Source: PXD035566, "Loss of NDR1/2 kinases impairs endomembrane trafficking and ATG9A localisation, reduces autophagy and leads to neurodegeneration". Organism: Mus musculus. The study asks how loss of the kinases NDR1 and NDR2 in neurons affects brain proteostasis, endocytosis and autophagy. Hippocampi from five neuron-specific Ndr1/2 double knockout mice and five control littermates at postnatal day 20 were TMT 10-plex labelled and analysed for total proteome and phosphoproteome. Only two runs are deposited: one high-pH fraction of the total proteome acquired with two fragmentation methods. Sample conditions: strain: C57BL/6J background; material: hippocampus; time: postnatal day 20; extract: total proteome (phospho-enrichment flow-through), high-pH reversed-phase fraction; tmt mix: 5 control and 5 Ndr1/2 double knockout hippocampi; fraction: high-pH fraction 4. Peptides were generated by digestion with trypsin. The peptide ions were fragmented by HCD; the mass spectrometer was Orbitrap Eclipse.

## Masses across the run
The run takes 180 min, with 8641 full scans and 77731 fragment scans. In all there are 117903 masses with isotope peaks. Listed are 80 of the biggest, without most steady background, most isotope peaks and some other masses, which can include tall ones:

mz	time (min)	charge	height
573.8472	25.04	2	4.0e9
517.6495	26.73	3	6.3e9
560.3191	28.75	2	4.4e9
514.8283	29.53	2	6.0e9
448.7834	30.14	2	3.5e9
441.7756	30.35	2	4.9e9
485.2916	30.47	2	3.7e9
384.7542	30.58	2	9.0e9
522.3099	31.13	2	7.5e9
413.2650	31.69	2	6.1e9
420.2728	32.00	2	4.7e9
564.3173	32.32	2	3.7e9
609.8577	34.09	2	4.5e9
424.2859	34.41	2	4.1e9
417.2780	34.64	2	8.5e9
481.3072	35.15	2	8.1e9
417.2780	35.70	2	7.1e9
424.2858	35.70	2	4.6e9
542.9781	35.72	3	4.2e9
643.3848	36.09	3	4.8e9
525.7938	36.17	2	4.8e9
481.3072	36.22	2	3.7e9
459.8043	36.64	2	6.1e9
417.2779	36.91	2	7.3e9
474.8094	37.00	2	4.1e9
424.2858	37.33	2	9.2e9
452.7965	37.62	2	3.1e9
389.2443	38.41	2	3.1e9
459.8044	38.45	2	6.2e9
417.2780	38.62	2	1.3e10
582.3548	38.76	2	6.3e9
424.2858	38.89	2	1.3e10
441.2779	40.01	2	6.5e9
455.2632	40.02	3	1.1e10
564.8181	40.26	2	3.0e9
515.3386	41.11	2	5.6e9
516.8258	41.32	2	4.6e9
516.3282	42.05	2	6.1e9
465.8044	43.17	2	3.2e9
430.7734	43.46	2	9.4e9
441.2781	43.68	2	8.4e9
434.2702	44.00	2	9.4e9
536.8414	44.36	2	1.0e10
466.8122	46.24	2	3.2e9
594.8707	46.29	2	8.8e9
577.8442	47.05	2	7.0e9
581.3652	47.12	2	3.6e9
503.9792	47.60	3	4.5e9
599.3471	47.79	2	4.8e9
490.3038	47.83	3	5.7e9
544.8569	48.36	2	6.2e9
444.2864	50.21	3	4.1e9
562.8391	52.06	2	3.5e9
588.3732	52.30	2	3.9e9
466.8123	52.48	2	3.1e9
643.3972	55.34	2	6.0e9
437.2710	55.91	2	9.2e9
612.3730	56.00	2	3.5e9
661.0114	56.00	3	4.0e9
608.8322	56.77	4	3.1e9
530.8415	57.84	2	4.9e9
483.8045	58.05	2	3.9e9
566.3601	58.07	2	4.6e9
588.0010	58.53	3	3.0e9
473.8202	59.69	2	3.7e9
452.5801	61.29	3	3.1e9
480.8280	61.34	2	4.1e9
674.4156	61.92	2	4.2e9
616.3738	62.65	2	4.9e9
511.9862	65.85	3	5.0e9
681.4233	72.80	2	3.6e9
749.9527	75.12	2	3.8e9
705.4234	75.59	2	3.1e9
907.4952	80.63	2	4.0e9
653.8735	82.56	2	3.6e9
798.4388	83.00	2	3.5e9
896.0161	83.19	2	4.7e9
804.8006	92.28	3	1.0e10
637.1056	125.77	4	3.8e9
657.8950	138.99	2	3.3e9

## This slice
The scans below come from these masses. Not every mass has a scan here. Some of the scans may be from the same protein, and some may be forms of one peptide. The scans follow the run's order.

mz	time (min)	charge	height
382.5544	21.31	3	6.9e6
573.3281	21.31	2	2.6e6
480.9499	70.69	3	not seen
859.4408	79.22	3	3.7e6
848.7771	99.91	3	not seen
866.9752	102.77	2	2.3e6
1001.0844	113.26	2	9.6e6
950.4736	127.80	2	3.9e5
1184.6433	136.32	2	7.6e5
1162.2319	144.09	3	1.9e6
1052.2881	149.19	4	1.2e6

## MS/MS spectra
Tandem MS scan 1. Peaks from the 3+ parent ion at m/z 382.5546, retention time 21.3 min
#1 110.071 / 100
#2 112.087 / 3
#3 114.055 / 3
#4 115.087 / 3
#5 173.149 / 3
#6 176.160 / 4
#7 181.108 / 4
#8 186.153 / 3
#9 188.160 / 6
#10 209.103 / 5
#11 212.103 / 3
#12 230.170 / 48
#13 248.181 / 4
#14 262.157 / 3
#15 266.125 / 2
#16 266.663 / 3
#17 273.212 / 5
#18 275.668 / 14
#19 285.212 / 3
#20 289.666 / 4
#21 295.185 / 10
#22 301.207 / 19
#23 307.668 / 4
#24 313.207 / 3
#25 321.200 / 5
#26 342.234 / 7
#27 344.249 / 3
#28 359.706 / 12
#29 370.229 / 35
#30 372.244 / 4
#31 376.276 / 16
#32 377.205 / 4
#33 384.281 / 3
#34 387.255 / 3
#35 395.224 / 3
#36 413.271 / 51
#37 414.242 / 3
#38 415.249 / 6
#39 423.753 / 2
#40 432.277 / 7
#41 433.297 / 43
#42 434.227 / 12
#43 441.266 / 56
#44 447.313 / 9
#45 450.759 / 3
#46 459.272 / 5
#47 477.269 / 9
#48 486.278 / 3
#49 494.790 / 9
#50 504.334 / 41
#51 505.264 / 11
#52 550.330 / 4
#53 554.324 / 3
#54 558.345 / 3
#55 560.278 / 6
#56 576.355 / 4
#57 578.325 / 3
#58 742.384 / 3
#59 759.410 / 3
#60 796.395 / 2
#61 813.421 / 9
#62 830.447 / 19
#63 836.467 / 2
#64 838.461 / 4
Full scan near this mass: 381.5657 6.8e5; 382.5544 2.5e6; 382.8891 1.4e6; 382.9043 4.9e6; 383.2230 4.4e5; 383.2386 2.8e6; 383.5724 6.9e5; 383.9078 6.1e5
Peak labels: 376.276 is y1 +K(tmt), 433.297 is y2 +G, 504.334 is y3 +A, 321.200 is y4 2+ +H, 377.205 is b1 +(tmt)-M(ox), 434.227 is b2 +G, 505.264 is b3 +A, 370.229 is b2-CH4SO, 441.266 is b3-CH4SO, 578.325 is b4-CH4SO, 477.269 is a3, 266.125 is internal-GAH, 110.071 is Imm-H, 230.170 is whole tag
Proposed sequence: (tmt)-M(ox)GAHAGK(tmt) (0.99)

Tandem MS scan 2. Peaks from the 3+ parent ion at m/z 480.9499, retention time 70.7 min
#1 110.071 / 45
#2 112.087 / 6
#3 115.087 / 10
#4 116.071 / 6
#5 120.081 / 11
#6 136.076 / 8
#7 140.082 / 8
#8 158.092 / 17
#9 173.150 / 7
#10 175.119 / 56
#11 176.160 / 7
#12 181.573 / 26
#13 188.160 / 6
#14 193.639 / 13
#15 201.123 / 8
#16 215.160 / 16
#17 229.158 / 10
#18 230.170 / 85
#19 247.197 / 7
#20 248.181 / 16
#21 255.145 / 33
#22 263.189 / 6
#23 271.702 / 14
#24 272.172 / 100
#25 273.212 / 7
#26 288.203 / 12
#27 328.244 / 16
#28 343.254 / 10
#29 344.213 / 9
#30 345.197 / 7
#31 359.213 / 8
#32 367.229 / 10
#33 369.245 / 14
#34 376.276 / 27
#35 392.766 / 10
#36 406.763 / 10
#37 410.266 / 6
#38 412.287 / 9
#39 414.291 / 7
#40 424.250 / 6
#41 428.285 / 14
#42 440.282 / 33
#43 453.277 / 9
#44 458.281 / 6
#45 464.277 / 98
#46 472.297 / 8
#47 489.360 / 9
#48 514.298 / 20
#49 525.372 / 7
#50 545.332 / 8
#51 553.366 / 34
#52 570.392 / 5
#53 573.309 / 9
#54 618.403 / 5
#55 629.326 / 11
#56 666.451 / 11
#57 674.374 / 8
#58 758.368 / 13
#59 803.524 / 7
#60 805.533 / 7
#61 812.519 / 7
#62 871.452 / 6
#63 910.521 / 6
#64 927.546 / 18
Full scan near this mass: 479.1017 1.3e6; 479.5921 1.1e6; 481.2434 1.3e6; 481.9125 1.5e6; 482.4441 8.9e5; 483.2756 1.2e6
Peak labels: 175.119 is y1 +R, 272.172 is y2 +P, 514.298 is y4 +LE, 629.326 is y5 +D, 758.368 is y6 +E, 871.452 is y7 +I, 193.639 is b1 2+ +(tmt)-R, 229.158 is b2 2+ +A, 570.392 is b3 +I, 812.519 is b5 +IE, 406.763 is b5 2+, 927.546 is b6 +D, 464.277 is b6 2+, 158.092 is y1-NH3, 255.145 is y2-NH3, 440.282 is b2-NH3, 553.366 is b3-NH3, 666.451 is b4-NH3, 910.521 is b6-NH3, 112.087 is Imm-R-NH3, 230.170 is whole tag
Proposed sequence: (tmt)-RAIIEDLEPR (0.99)

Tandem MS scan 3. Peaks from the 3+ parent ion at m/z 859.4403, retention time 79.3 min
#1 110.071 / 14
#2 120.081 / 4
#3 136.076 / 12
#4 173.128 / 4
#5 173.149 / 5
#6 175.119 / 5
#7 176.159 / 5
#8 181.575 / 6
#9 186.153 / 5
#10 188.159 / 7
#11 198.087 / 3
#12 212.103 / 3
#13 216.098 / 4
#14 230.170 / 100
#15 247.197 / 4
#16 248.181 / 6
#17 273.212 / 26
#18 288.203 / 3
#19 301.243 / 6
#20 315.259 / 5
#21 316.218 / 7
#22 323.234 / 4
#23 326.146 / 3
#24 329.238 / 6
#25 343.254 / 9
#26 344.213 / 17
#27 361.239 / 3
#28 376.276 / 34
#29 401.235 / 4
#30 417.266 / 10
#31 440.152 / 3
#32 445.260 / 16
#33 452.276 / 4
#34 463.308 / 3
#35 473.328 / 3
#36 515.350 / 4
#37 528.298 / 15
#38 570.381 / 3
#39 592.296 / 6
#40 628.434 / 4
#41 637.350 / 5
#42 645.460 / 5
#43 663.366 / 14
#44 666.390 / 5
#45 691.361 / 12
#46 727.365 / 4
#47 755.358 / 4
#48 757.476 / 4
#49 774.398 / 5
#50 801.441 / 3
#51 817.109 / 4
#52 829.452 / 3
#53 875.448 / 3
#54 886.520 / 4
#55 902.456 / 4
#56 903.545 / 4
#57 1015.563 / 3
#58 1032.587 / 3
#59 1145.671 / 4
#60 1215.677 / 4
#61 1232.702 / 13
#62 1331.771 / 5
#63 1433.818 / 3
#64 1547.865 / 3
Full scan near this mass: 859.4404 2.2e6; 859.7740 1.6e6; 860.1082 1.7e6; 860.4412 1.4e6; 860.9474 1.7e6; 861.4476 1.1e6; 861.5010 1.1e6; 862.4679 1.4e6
Peak labels: 376.276 is y1 +K(tmt), 645.460 is y3 +LR, 323.234 is y3 2+, 903.545 is y5 +EE, 452.276 is y5 2+, 1032.587 is y6 +E, 1145.671 is y7 +L, 1232.702 is y8 +S, 1331.771 is y9 +V, 666.390 is y9 2+, 344.213 is b1 +(tmt)-N, 445.260 is b2 +T, 592.296 is b3 +M(ox), 755.358 is b4 +Y, 515.350 is y2-NH3, 628.434 is y3-NH3, 757.476 is y4-NH3, 886.520 is y5-NH3, 1015.563 is y6-NH3, 1215.677 is y8-NH3, 829.452 is y12-NH3 2+, 528.298 is b3-CH4SO, 691.361 is b4-CH4SO, 316.218 is a1, 417.266 is a2, 727.365 is a4, 136.076 is Imm-Y, 230.170 is whole tag
Proposed sequence: (tmt)-NTM(ox)YM(ox)QNTVSLEEELRK(tmt) (0.99)

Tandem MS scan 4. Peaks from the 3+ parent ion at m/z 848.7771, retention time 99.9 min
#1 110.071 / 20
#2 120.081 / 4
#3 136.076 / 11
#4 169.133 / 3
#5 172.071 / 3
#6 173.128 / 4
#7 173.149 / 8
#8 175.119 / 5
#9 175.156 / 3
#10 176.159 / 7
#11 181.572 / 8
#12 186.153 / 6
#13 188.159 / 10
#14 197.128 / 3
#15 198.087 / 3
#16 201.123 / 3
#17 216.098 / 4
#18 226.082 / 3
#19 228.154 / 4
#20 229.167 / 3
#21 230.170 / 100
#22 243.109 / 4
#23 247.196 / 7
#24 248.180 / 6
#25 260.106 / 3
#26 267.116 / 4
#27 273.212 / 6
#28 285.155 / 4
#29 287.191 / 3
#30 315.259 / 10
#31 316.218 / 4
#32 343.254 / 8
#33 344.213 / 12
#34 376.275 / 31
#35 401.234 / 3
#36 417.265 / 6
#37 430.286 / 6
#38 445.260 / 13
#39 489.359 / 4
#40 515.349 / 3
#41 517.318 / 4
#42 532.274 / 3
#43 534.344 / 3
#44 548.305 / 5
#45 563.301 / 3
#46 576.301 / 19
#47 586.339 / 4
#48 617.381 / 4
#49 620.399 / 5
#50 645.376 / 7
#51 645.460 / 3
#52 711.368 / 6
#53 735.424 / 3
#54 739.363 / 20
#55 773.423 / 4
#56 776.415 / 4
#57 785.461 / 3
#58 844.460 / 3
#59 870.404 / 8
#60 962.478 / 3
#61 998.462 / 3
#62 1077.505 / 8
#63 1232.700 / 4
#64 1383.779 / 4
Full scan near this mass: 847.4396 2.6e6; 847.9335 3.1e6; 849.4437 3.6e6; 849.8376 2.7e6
Compared with scan 3, the neutral mass is about 31.99 Da lighter. Shared peaks include that scan's b1, b2, y1, y3 and y8.
Peak labels: 376.275 is y1 +K(tmt), 645.460 is y3 +LR, 1232.700 is y8, 344.213 is b1 +(tmt)-N, 445.260 is b2 +T, 576.301 is b3 +M, 739.363 is b4 +Y, 870.404 is b5 +M, 998.462 is b6 +Q, 515.349 is y2-NH3, 316.218 is a1, 417.265 is a2, 548.305 is a3, 711.368 is a4, 136.076 is Imm-Y, 230.170 is whole tag
Proposed sequence: (tmt)-NTMYMQNTVSLEEELRK(tmt) (0.99)

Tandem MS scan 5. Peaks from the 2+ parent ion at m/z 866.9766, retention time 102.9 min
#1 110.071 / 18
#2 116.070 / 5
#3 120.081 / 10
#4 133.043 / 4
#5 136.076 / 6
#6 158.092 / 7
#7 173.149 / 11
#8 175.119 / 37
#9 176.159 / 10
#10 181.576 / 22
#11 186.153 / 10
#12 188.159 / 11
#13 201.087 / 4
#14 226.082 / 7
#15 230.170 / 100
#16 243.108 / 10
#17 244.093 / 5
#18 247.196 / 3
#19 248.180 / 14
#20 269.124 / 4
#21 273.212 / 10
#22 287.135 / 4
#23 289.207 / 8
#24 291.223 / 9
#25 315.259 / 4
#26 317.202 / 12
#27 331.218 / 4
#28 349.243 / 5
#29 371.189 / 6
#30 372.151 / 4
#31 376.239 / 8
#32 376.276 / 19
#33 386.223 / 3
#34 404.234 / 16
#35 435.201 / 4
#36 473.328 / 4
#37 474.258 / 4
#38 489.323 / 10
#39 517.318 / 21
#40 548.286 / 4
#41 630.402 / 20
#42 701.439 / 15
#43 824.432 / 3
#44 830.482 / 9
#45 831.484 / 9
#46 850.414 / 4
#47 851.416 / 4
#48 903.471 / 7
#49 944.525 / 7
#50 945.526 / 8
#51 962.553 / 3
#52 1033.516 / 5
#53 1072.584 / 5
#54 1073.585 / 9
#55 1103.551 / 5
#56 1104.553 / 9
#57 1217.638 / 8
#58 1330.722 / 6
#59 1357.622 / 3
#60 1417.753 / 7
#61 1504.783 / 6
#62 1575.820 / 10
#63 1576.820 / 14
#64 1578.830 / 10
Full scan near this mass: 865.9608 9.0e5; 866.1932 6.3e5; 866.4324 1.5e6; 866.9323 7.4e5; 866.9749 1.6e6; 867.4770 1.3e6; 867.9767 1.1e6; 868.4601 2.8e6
Peak labels: 175.119 is y1 +R, 435.201 is y3 +ME, 548.286 is y4 +L, 903.471 is y7 +NQI, 1103.551 is y9 +AE, 317.202 is b1 +(tmt)-S, 404.234 is b2 +S, 517.318 is b3 +L, 630.402 is b4 +L, 701.439 is b5 +A, 830.482 is b6 +E, 944.525 is b7 +N, 1072.584 is b8 +Q, 158.092 is y1-NH3, 287.135 is y2-NH3, 386.223 is b2-H2O, 289.207 is a1, 376.239 is a2, 489.323 is a3, 372.151 is internal-ENQ, 230.170 is whole tag, 945.526 is b7 M+1
Proposed sequence: (tmt)-SSLLAENQILMER (0.99)

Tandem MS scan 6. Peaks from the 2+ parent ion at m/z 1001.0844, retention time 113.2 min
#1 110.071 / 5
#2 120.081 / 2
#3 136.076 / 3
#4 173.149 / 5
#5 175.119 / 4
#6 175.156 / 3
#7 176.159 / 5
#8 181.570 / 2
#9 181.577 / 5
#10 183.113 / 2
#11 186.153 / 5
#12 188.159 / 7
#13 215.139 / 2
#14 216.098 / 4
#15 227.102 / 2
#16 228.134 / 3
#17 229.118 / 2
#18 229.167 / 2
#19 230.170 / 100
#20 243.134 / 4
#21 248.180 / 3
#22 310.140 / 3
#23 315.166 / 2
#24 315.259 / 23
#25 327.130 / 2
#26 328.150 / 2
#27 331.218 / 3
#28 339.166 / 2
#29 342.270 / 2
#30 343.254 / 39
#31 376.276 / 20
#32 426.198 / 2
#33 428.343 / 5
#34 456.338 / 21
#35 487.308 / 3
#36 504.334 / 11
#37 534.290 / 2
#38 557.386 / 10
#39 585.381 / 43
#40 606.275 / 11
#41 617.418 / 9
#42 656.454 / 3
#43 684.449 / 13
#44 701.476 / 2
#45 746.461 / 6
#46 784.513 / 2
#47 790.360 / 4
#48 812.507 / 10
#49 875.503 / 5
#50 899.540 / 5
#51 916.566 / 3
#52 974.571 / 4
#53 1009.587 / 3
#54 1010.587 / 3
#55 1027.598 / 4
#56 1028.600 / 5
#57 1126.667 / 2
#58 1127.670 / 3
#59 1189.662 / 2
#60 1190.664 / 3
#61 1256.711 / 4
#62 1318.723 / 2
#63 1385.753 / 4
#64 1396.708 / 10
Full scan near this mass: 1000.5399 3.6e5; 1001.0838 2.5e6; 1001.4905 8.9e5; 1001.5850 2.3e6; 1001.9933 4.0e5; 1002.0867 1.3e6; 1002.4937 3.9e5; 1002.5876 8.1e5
Peak labels: 376.276 is y1 +K(tmt), 504.334 is y2 +Q, 617.418 is y3 +L, 746.461 is y4 +E, 875.503 is y5 +E, 974.571 is y6 +V, 1189.662 is y8 +SQ, 343.254 is b1 +(tmt)-L, 456.338 is b2 +L, 585.381 is b3 +E, 684.449 is b4 +V, 812.507 is b5 +Q, 899.540 is b6 +S, 1027.598 is b7 +Q, 1126.667 is b8 +V, 487.308 is y2-NH3, 1009.587 is b7-H2O, 315.259 is a1, 428.343 is a2, 557.386 is a3, 656.454 is a4, 784.513 is a5, 215.139 is internal-LE-CO, 216.098 is internal-QS, 228.134 is internal-VQ, 229.118 is internal-EV, 243.134 is internal-LE, 315.166 is internal-VQS, 230.170 is whole tag, 1010.587 is b7-H2O M+1, 1028.600 is b7 M+1, 1127.670 is b8 M+1, 1190.664 is y8 M+1
Proposed sequence: (tmt)-LLEVQSQVEELQK(tmt) (0.99)

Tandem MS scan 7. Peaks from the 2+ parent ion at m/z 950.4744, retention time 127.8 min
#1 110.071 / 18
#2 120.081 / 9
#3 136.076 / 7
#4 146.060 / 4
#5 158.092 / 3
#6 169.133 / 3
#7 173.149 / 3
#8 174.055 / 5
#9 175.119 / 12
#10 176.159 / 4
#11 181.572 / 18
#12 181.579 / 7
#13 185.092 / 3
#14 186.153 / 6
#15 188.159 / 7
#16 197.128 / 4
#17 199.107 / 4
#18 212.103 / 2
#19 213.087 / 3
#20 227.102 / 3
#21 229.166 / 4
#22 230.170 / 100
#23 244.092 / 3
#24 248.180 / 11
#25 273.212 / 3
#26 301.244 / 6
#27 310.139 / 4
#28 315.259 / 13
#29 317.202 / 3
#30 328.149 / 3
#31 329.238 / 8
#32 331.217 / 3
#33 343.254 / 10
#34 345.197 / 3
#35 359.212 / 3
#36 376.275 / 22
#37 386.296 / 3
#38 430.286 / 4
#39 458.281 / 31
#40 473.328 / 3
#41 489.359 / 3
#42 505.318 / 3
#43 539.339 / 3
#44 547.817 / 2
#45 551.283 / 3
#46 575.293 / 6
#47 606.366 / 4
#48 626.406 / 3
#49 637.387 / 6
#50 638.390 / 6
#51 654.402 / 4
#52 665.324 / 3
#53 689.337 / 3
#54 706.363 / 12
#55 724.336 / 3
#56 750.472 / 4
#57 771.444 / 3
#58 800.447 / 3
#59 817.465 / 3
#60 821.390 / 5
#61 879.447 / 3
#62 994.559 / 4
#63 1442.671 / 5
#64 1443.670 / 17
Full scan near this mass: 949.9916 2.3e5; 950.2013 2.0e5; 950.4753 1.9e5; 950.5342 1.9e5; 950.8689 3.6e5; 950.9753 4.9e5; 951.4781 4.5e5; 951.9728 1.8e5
Peak labels: 175.119 is y1 +R, 706.363 is y5, 821.390 is y6 +D, 1442.671 is y11, 343.254 is b1 +(tmt)-I, 458.281 is b2 +D, 654.402 is b4 +PV, 817.465 is b5 +Y, 158.092 is y1-NH3, 575.293 is y4-NH3, 689.337 is y5-NH3, 315.259 is a1, 430.286 is a2, 626.406 is a4, 120.081 is Imm-F, 136.076 is Imm-Y, 230.170 is whole tag
Proposed sequence: (tmt)-IDPVYFDDNW(kyn)LNR (0.85)

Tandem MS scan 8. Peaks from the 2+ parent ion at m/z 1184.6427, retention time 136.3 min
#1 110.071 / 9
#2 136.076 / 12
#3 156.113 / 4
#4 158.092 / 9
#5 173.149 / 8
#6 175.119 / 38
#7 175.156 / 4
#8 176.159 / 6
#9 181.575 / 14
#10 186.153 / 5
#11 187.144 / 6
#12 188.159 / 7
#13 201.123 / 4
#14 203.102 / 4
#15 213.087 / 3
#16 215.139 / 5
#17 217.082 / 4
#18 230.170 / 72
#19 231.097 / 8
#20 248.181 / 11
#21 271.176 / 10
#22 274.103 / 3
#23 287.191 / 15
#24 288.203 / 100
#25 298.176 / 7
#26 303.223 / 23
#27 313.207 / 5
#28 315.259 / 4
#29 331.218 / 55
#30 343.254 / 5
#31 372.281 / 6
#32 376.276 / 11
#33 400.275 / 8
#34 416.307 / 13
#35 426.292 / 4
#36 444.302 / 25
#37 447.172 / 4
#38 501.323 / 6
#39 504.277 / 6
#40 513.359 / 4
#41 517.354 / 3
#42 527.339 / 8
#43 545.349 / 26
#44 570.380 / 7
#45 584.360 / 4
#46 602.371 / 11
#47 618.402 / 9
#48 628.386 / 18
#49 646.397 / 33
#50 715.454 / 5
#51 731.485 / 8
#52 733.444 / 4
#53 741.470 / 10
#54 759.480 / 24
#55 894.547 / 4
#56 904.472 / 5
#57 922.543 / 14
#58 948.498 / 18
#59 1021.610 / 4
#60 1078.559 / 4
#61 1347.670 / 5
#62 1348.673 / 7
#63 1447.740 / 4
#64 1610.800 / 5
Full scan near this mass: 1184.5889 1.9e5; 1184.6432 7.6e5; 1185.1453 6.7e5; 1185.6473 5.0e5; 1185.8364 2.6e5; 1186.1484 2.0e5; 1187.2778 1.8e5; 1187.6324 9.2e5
Peak labels: 175.119 is y1 +R, 288.203 is y2 +L, 504.277 is y4 +TD, 948.498 is y8, 1347.670 is y13, 331.218 is b1 +(tmt)-T, 444.302 is b2 +I, 545.349 is b3 +T, 646.397 is b4 +T, 759.480 is b5 +L, 922.543 is b6 +Y, 1021.610 is b7 +V, 158.092 is y1-NH3, 271.176 is y2-NH3, 426.292 is b2-H2O, 527.339 is b3-H2O, 628.386 is b4-H2O, 741.470 is b5-H2O, 303.223 is a1, 416.307 is a2, 517.354 is a3, 618.402 is a4, 731.485 is a5, 894.547 is a6, 187.144 is internal-IT-CO, 203.102 is internal-TT, 213.087 is internal-TE-H2O, 215.139 is internal-IT, 217.082 is internal-DT, 231.097 is internal-TE, 274.103 is internal-GDT, 447.172 is internal-TETD, 136.076 is Imm-Y, 230.170 is whole tag, 1348.673 is y13 M+1
Proposed sequence: (tmt)-TITTLYVGGLGDTITETDLR (0.99)

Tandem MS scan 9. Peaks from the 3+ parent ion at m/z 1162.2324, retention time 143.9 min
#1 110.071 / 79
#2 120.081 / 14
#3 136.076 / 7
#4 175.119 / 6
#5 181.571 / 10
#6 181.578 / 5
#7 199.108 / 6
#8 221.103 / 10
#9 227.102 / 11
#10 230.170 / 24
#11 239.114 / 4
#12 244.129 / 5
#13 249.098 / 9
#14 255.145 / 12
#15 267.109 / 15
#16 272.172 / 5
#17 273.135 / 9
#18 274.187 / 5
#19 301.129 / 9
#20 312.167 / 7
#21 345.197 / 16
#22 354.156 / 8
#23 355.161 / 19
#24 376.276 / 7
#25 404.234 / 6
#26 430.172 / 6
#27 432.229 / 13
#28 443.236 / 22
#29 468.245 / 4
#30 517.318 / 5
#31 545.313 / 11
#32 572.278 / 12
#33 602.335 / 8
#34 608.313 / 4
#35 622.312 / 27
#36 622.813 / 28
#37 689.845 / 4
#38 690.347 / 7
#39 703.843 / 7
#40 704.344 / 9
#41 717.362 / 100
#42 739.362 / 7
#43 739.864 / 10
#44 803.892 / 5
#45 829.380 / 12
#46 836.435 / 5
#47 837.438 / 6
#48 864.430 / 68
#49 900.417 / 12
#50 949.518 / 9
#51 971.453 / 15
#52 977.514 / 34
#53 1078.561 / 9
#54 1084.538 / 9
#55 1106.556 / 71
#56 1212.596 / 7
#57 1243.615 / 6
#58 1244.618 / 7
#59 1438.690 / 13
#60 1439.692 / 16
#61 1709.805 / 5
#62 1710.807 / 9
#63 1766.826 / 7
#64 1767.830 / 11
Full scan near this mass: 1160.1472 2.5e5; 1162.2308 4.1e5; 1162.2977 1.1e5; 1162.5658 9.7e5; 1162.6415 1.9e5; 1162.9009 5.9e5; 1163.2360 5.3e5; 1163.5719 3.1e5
Peak labels: 175.119 is y1 +R, 272.172 is y2 +P, 443.236 is y5 +GGG, 572.278 is y6 +E, 829.380 is y9 +GAE, 900.417 is y10 +A, 971.453 is y11 +A, 1084.538 is y12 +L, 1212.596 is y13 +Q, 1438.690 is y15 +PE, 1709.805 is y18 +PSS, 1766.826 is y19 +G, 345.197 is b1 +(tmt)-D, 432.229 is b2 +S, 545.313 is b3 +L, 602.335 is b4 +G, 717.362 is b5 +D, 864.430 is b6 +F, 977.514 is b7 +I, 1106.556 is b8 +E, 1243.615 is b9 +H, 622.312 is b9 2+, 703.843 is b10 2+ +Y, 739.362 is b11 2+ +A, 255.145 is y2-NH3, 312.167 is y3-NH3, 404.234 is a2, 517.318 is a3, 836.435 is a6, 949.518 is a7, 1078.561 is a8, 199.108 is internal-PE-CO, 227.102 is internal-PE, 239.114 is internal-EH-CO, 249.098 is internal-EH-H2O, 267.109 is internal-EH, 273.135 is internal-HY-CO, 301.129 is internal-HY, 355.161 is internal-PEQ, 430.172 is internal-EHY, 468.245 is internal-PEQL, 110.071 is Imm-H, 120.081 is Imm-F, 136.076 is Imm-Y, 230.170 is whole tag, 622.813 is b9 2+ M+1, 704.344 is b10 2+ M+1, 739.864 is b11 2+ M+1, 1244.618 is b9 M+1, 1439.692 is y15 M+1, 1710.807 is y18 M+1, 1767.830 is y19 M+1
Proposed sequence: (tmt)-DSLGDFIEHYAQLGPSSPEQLAAGAEEGGGPR (0.99)

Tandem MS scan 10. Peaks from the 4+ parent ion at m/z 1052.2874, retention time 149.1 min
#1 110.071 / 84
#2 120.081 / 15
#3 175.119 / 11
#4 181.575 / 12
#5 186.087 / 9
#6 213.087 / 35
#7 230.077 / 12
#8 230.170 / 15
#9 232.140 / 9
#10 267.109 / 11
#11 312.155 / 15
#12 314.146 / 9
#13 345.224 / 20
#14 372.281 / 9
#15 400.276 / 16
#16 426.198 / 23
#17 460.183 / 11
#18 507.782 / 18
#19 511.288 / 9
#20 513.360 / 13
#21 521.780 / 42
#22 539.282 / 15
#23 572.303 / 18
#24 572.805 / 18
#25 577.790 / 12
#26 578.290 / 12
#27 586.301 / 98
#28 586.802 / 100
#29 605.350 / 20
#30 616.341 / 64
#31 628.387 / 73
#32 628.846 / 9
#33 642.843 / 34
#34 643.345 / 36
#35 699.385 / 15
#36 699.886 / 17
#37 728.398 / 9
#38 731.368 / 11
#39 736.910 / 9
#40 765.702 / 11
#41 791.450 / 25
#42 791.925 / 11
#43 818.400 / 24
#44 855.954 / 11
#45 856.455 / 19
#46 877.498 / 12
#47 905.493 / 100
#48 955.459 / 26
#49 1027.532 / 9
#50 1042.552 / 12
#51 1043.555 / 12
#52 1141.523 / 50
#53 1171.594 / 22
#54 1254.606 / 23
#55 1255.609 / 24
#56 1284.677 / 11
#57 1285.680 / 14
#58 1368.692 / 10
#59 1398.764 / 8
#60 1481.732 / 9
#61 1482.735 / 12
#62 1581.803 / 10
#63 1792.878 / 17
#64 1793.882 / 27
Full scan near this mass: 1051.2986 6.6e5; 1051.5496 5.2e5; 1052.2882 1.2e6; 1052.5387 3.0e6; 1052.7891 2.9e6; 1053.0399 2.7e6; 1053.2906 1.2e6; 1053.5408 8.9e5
Peak labels: 175.119 is y1 +R, 232.140 is y2 +G, 345.224 is y3 +L, 616.341 is y6 +AAE, 731.368 is y7 +D, 818.400 is y8 +S, 955.459 is y9 +H, 1141.523 is y11 +GE, 1254.606 is y12 +I, 1481.732 is y14 +NL, 1792.878 is y17 +PDV, 400.276 is b2 +(tmt)-GI, 513.360 is b3 +L, 628.387 is b4 +D, 791.450 is b5 +Y, 905.493 is b6 +N, 1042.552 is b7 +H, 521.780 is b7 2+, 1171.594 is b8 +E, 586.301 is b8 2+, 1284.677 is b9 +I, 642.843 is b9 2+, 699.385 is b10 2+ +L, 791.925 is b12 2+ +GQ, 855.954 is b13 2+ +Q, 577.790 is b8-NH3 2+, 372.281 is a2, 877.498 is a6, 186.087 is internal-GQ, 213.087 is internal-PD, 230.077 is internal-ND, 267.109 is internal-HE, 312.155 is internal-PDV, 314.146 is internal-GQQ, 426.198 is internal-PDVN, 539.282 is internal-PDVNL, 110.071 is Imm-H, 120.081 is Imm-F, 230.170 is whole tag, 578.290 is b8-NH3 2+ M+1, 586.802 is b8 2+ M+1, 643.345 is b9 2+ M+1, 699.886 is b10 2+ M+1, 856.455 is b13 2+ M+1, 1043.555 is b7 M+1, 1255.609 is y12 M+1, 1285.680 is b9 M+1, 1482.735 is y14 M+1, 1793.882 is y17 M+1
Proposed sequence: (tmt)-GILDYNHEILGQQINDFTLPDVNLIGEHSDAAELGR (0.99)

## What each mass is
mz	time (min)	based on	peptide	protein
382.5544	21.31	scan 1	(tmt)-M(ox)GAHAGK(tmt)	Rbm22
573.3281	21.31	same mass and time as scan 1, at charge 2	(tmt)-M(ox)GAHAGK(tmt)	Rbm22
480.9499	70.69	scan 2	(tmt)-RAIIEDLEPR	Hook3
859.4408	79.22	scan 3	(tmt)-NTM(ox)YM(ox)QNTVSLEEELRK(tmt)	Hook3
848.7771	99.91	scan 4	(tmt)-NTMYMQNTVSLEEELRK(tmt)	Hook3
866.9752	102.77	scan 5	(tmt)-SSLLAENQILMER	Hook3
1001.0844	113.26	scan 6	(tmt)-LLEVQSQVEELQK(tmt)	Hook3
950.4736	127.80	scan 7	(tmt)-IDPVYFDDNW(kyn)LNR	Hook3
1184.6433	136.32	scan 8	(tmt)-TITTLYVGGLGDTITETDLR	Rbm22
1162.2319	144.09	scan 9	(tmt)-DSLGDFIEHYAQLGPSSPEQLAAGAEEGGGPR	Purb
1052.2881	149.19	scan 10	(tmt)-GILDYNHEILGQQINDFTLPDVNLIGEHSDAAELGR	Hook3

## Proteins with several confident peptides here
- Scans 1 and 8: 2 peptides of Pre-mRNA-splicing factor RBM22 (Rbm22, Q8BHS3). These scans cover residues 230-249 and 410-416 of its 420 residues.
- Scans 2, 3, 4, 5, 6, 7 and 10: 6 peptides of Protein Hook homolog 3 (Hook3, Q8BUK6). These scans cover residues 48-60, 82-117, 214-226, 344-360, 517-529 and 566-575 of its 718 residues.